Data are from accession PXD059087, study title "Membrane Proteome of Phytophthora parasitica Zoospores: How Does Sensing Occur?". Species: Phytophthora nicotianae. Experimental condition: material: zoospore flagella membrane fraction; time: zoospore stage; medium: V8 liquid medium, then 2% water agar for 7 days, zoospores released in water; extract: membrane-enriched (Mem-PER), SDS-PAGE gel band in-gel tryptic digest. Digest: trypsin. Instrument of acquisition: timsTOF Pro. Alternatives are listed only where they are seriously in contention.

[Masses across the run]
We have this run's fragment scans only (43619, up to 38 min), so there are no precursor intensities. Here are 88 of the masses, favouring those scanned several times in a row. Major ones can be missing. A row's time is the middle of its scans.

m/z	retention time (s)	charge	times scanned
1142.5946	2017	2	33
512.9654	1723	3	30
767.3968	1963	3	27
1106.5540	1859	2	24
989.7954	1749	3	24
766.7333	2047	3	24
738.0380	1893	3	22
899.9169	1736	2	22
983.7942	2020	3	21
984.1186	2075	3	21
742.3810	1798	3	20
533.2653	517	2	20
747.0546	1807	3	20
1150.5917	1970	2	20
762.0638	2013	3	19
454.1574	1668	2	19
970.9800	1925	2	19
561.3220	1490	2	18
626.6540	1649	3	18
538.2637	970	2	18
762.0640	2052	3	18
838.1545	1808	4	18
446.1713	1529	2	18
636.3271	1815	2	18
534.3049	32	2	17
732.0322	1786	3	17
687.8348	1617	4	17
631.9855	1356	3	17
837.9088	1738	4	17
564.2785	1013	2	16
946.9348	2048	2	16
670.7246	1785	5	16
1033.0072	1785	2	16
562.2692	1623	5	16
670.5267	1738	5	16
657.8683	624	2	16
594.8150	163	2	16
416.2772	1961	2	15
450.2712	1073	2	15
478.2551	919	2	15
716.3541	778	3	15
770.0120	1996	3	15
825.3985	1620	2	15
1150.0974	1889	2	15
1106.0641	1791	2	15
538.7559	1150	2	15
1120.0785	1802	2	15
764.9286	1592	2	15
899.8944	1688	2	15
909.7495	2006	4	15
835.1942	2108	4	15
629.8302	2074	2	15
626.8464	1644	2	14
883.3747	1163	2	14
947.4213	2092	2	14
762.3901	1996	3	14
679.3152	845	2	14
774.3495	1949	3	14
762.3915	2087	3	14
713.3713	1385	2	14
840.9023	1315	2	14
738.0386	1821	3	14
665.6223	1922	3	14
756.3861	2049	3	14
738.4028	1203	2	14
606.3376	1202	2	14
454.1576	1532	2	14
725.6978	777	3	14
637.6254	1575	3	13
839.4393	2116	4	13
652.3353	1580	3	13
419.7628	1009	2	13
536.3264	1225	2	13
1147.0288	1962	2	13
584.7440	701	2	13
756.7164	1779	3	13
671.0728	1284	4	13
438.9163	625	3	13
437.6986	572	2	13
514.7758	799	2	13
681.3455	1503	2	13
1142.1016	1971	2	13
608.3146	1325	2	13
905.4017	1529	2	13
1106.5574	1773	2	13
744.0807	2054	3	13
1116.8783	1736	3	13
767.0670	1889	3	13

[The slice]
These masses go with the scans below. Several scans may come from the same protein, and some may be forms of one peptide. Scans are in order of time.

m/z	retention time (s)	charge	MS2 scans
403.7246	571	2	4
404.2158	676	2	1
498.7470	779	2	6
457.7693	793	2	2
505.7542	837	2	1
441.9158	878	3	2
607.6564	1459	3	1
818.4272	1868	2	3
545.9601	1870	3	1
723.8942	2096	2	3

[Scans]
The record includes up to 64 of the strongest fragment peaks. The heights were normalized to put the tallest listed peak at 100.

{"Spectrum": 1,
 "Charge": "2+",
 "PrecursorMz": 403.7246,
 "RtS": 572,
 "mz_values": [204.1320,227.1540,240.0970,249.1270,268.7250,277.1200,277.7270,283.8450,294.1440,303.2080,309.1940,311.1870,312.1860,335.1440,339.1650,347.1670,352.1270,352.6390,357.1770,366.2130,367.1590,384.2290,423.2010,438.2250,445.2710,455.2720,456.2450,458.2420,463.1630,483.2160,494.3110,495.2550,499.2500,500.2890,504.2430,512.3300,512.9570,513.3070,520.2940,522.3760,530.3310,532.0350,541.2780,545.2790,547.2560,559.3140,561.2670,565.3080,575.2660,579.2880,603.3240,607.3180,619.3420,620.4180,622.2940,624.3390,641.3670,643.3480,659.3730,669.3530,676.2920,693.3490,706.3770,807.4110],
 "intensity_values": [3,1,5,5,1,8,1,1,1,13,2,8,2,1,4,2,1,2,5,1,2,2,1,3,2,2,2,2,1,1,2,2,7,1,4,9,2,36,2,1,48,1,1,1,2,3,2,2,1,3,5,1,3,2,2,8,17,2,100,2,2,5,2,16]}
Best match: FEQVVGK, 0.80; or another sequence or form, 0.20
Protein: Calreticulin (L914_03339, W2NYX4), if the peptide is right
Annotated peaks: 204.1320 (y_2); 249.1270 (a_2); 277.1200 (b_2); 303.2080 (y_3); 339.1650 (int. EQV-H2O); 357.1770 (int. EQV); 456.2450 (int. EQVV); 504.2430 (b_4); 513.3070 (y_5-NH3); 530.3310 (y_5); 603.3240 (b_5); 641.3670 (y_6-H2O); 659.3730 (y_6)

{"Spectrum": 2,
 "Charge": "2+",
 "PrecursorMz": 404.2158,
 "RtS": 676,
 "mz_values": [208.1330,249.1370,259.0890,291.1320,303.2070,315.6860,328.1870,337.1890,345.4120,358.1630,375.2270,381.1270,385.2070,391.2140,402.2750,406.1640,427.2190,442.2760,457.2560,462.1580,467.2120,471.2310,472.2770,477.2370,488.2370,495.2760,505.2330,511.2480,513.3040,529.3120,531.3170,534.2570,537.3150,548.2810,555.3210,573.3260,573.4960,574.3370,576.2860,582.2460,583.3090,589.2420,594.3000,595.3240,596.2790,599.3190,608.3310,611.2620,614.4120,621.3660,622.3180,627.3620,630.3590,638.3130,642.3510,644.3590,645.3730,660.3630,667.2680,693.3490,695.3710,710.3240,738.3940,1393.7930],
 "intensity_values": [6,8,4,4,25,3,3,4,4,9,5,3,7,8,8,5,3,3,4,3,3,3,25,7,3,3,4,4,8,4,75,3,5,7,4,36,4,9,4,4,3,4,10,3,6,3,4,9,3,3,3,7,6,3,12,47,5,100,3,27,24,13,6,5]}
Best match: FEQ(deam)VVGK, 0.95
Protein: Calreticulin (L914_03339, W2NYX4)
Annotated peaks: 303.2070 (y_3); 328.1870 (int. Q(deam)VV); 358.1630 (int. EQ(deam)V); 402.2750 (y_4); 406.1640 (b_3); 477.2370 (a_4); 505.2330 (b_4); 531.3170 (y_5); 642.3510 (y_6-H2O); 660.3630 (y_6)

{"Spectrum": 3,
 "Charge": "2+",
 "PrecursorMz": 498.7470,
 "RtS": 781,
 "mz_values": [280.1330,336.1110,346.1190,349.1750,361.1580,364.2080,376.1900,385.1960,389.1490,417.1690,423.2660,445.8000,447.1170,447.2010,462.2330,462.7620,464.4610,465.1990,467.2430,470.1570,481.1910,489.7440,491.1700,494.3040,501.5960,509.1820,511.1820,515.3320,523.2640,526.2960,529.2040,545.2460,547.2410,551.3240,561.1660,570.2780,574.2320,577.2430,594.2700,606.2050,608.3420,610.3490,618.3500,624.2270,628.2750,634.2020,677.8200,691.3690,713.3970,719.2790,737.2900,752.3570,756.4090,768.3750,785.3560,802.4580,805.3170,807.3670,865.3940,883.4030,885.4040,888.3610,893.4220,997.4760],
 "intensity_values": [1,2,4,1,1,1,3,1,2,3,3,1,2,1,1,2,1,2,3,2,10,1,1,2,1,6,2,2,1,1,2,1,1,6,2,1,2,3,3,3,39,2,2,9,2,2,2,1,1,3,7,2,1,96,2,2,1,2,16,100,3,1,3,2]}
Best match: LDC(cam)GGAYIK, 0.99
Protein: Calreticulin (L914_03339, W2NYX4)
Annotated peaks: 346.1190 (int. C(cam)GGA); 361.1580 (a_3); 389.1490 (b_3); 423.2660 (y_3); 489.7440 (p-H2O 2+); 494.3040 (y_4); 551.3240 (y_5); 574.2320 (b_6); 608.3420 (y_6); 719.2790 (b_7-H2O); 737.2900 (b_7); 768.3750 (y_7); 865.3940 (y_8-H2O); 883.4030 (y_8)

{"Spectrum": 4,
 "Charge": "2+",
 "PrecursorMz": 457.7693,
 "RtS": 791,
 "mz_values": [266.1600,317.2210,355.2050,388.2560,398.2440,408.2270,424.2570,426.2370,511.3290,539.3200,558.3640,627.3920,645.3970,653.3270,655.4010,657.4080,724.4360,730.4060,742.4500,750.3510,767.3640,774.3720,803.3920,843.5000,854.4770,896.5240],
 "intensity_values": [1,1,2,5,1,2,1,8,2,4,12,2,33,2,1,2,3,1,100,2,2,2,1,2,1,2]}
Best match: ATPSVAAIGK, 0.99
Protein: Mitochondrial-processing peptidase subunit alpha-2 (AM587_10016990, W2IFE1)
Annotated peaks: 317.2210 (y_3); 388.2560 (y_4); 426.2370 (int. PSVAA); 539.3200 (int. PSVAAI); 558.3640 (y_6); 627.3920 (y_7-H2O); 645.3970 (y_7); 724.4360 (y_8-H2O); 742.4500 (y_8); 843.5000 (y_9)

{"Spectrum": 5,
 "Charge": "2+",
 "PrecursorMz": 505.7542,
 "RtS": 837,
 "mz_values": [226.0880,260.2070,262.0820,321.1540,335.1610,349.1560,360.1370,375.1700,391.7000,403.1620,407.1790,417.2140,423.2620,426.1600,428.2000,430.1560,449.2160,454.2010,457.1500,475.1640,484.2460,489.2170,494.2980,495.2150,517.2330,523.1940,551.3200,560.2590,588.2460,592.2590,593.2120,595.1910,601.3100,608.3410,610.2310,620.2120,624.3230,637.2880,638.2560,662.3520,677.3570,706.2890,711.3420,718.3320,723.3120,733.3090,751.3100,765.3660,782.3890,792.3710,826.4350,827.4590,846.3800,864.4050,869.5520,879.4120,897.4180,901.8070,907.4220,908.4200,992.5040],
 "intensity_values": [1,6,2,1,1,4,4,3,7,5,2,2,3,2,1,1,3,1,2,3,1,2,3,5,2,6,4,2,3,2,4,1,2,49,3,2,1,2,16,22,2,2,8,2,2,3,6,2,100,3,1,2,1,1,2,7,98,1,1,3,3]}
Relative to scan 3, this peptide measures about 14.01 Da heavier. The peaks in common include that scan's y_3, y_4, y_5 and y_6. Shifted by that mass: that scan's b_3 to 403.1620, b_6 to 588.2460, b_7 to 751.3100, y_7 to 782.3890, y_8 to 897.4180.
Best match: LDC(pam)GGAYIK, 0.90
Protein: Calreticulin (L914_03339, W2NYX4)
Annotated peaks: 360.1370 (int. C(pam)GGA); 375.1700 (a_3); 391.7000 (y_7 2+); 403.1620 (b_3); 423.2620 (y_3); 449.2160 (y_8 2+); 494.2980 (y_4); 551.3200 (y_5); 588.2460 (b_6); 608.3410 (y_6); 723.3120 (a_7); 751.3100 (b_7); 765.3660 (y_7-NH3); 782.3890 (y_7); 846.3800 (b_8-H2O); 879.4120 (y_8-H2O); 897.4180 (y_8)

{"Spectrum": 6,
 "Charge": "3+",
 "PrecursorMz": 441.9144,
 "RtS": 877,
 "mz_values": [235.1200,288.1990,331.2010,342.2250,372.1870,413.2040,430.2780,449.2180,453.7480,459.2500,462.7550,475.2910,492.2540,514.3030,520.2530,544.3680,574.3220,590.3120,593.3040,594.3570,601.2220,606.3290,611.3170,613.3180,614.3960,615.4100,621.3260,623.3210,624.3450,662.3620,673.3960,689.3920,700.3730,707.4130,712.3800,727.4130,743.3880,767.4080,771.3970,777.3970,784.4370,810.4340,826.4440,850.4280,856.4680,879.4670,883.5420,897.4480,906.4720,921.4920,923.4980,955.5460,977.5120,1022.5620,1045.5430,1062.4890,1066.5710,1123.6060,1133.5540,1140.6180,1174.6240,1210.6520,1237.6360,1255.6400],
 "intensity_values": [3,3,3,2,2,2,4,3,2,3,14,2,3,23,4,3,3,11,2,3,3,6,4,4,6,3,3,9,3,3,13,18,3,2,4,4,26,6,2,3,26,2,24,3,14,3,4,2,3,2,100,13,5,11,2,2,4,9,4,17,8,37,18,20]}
Best match: LSTVPHVDAVASK, 0.99
Protein: Mitochondrial-processing peptidase subunit alpha-2 (AM587_10016990, W2IFE1)
Annotated peaks: 449.2180 (int. PHVD); 475.2910 (y_5); 520.2530 (int. PHVDA); 590.3120 (y_6); 689.3920 (y_7); 826.4440 (y_8); 906.4720 (y_9-NH3); 923.4980 (y_9); 1022.5620 (y_10); 1123.6060 (y_11); 1210.6520 (y_12)

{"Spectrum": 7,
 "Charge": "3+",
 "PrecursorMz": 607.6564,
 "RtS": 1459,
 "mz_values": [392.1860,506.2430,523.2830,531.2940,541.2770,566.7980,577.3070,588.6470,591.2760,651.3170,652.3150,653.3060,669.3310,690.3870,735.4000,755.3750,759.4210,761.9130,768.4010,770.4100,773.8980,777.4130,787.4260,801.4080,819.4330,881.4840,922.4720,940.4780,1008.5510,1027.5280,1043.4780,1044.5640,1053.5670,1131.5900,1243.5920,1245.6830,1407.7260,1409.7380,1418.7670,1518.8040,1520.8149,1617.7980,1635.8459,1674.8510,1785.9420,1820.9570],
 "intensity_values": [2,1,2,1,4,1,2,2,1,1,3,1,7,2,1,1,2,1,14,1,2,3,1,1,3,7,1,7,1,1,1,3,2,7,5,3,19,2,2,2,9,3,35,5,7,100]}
Best match: GKDLYLSYLVQHEQK, 0.99
Protein: Calreticulin (L914_03339, W2NYX4)
Annotated peaks: 541.2770 (y_4); 577.3070 (b_5); 588.6470 (y_14 3+); 651.3170 (y_5-H2O); 652.3150 (y_5-NH3); 669.3310 (y_5); 690.3870 (b_6); 768.4010 (y_6); 773.8980 (b_13 2+); 777.4130 (b_7); 881.4840 (y_7); 922.4720 (b_8-H2O); 940.4780 (b_8); 1027.5280 (y_8-NH3); 1044.5640 (y_8); 1053.5670 (b_9); 1131.5900 (y_9); 1407.7260 (y_11); 1520.8149 (y_12); 1635.8459 (y_13); 1674.8510 (b_14); 1820.9570 (p)

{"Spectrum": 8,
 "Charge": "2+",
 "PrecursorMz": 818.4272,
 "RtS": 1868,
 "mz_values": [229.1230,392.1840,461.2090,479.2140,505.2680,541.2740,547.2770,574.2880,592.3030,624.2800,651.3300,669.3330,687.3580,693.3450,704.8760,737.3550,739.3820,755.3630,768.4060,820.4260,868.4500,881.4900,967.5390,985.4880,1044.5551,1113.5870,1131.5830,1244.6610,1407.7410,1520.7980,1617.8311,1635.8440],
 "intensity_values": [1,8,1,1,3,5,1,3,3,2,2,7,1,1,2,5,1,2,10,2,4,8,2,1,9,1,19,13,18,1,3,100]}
Compared with scan 7, this peptide measures about 185.11 Da lighter. Shared peaks include that scan's y_4, y_5, y_6, y_7, y_8, y_9, y_11 and y_12. Moved by the same mass: that scan's b_6 to 505.2680 (b_4 here), b_7 to 592.3030 (b_5 here), b_8 to 755.3630 (b_6 here), b_9 to 868.4500 (b_7 here).
Best match: DLYLSYLVQHEQK, 0.99
Protein: Calreticulin (L914_03339, W2NYX4)
Annotated peaks: 229.1230 (b_2); 392.1840 (b_3); 505.2680 (b_4); 541.2740 (y_4); 574.2880 (b_5-H2O); 592.3030 (b_5); 651.3300 (y_5-H2O); 669.3330 (y_5); 737.3550 (b_6-H2O); 755.3630 (b_6); 768.4060 (y_6); 868.4500 (b_7); 881.4900 (y_7); 1044.5551 (y_8); 1113.5870 (y_9-H2O); 1131.5830 (y_9); 1244.6610 (y_10); 1407.7410 (y_11); 1520.7980 (y_12); 1635.8440 (p)

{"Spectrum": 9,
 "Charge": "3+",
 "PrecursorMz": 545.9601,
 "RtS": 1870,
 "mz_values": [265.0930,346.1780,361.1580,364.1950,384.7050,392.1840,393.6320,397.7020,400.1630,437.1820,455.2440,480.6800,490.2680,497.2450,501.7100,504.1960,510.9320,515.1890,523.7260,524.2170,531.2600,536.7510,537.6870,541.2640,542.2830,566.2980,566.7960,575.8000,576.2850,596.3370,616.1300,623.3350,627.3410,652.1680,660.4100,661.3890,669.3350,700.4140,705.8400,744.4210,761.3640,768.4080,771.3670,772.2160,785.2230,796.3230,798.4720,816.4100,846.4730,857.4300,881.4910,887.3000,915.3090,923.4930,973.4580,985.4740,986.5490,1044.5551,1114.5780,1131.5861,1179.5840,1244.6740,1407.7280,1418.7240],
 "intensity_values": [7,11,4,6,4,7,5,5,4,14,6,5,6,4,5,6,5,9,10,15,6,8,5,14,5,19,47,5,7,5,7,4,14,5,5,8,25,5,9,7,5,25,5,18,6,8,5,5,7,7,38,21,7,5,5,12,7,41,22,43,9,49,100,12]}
Same neutral mass as scan 8, at another charge and at about the same time. Recurring here: scan 8's b_3, y_5, y_6, y_7, y_8, y_9, y_10 and y_11.
Best match: DLYLSYLVQHEQK, 0.90
Protein: Calreticulin (L914_03339, W2NYX4)
Annotated peaks: 364.1950 (a_3); 384.7050 (y_6 2+); 392.1840 (b_3); 566.2980 (y_9 2+); 669.3350 (y_5); 768.4080 (y_6); 881.4910 (y_7); 1044.5551 (y_8); 1131.5861 (y_9); 1244.6740 (y_10); 1407.7280 (y_11)

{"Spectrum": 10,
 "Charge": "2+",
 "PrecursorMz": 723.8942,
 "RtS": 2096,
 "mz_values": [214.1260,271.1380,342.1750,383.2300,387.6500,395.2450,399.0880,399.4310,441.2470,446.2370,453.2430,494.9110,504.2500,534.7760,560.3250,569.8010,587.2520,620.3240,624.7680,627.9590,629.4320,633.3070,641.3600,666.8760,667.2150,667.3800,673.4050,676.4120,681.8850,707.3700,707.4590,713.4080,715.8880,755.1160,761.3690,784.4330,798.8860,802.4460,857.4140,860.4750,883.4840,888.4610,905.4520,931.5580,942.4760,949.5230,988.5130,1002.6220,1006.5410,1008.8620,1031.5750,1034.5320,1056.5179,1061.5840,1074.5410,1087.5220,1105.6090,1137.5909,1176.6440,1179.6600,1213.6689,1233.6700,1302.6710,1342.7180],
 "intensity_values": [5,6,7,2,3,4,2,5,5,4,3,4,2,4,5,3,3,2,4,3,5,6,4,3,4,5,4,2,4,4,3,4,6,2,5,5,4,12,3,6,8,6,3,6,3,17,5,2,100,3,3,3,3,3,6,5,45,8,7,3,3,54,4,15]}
Best match: NVGAVGFELWQVK, 0.99
Protein: Calreticulin (L914_03339, W2NYX4)
Annotated peaks: 271.1380 (b_3); 342.1750 (b_4); 441.2470 (b_5); 560.3250 (y_4); 666.8760 (y_12 2+); 673.4050 (y_5); 784.4330 (y_6-H2O); 802.4460 (y_6); 949.5230 (y_7); 988.5130 (y_8-H2O); 1006.5410 (y_8); 1056.5179 (b_10-NH3); 1105.6090 (y_9); 1176.6440 (y_10); 1233.6700 (y_11)

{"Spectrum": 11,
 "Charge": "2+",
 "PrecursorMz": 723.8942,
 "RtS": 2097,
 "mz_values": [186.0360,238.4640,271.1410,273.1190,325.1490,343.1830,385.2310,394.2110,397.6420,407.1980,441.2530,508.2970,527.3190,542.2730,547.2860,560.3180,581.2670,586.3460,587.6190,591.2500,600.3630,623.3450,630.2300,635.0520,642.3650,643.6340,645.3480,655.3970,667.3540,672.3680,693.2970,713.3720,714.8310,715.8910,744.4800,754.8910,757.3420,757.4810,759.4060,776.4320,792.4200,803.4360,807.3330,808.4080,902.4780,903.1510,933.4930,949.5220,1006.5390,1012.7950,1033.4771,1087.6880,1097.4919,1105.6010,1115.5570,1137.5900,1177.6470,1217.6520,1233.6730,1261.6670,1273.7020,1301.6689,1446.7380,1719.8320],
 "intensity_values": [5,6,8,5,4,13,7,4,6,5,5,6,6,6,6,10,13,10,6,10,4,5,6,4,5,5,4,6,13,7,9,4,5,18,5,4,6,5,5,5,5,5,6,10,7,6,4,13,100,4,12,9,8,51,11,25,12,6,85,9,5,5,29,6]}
Same precursor as scan 10 and at about the same time. The peaks in common include that scan's b_3, b_5, y_4, y_7, y_8, y_9 and y_11.
Best match: NVGAVGFELWQVK, 0.99
Protein: Calreticulin (L914_03339, W2NYX4)
Annotated peaks: 271.1410 (b_3); 325.1490 (b_4-NH3); 441.2530 (b_5); 560.3180 (y_4); 645.3480 (b_7); 757.3420 (b_8-NH3); 949.5220 (y_7); 1006.5390 (y_8); 1105.6010 (y_9); 1233.6730 (y_11)

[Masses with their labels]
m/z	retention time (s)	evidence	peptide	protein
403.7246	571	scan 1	FEQVVGK (uncertain)	Calreticulin (W2NYX4), if the peptide is right
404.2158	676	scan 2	FEQ(deam)VVGK	Calreticulin (W2NYX4)
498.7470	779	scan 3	LDC(cam)GGAYIK	Calreticulin (W2NYX4)
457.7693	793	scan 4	ATPSVAAIGK	Mitochondrial-processing peptidase subunit alpha-2 (W2IFE1)
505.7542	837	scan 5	LDC(pam)GGAYIK	Calreticulin (W2NYX4)
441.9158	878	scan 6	LSTVPHVDAVASK	Mitochondrial-processing peptidase subunit alpha-2 (W2IFE1)
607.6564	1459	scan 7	GKDLYLSYLVQHEQK	Calreticulin (W2NYX4)
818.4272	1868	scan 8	DLYLSYLVQHEQK	Calreticulin (W2NYX4)
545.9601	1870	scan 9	DLYLSYLVQHEQK	Calreticulin (W2NYX4)
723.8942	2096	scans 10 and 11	NVGAVGFELWQVK	Calreticulin (W2NYX4)

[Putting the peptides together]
- Scans 2, 3, 5, 7, 8, 9, 10 and 11: 5 peptides of Calreticulin (L914_03339, W2NYX4). These scans cover residues 84-90, 123-146 and 351-363 of its 458 residues. Scan 1 may belong here too.
- Scans 4 and 6: 2 peptides of Mitochondrial-processing peptidase subunit alpha-2 (AM587_10016990, W2IFE1). These scans cover residues 423-445 of its 447 residues.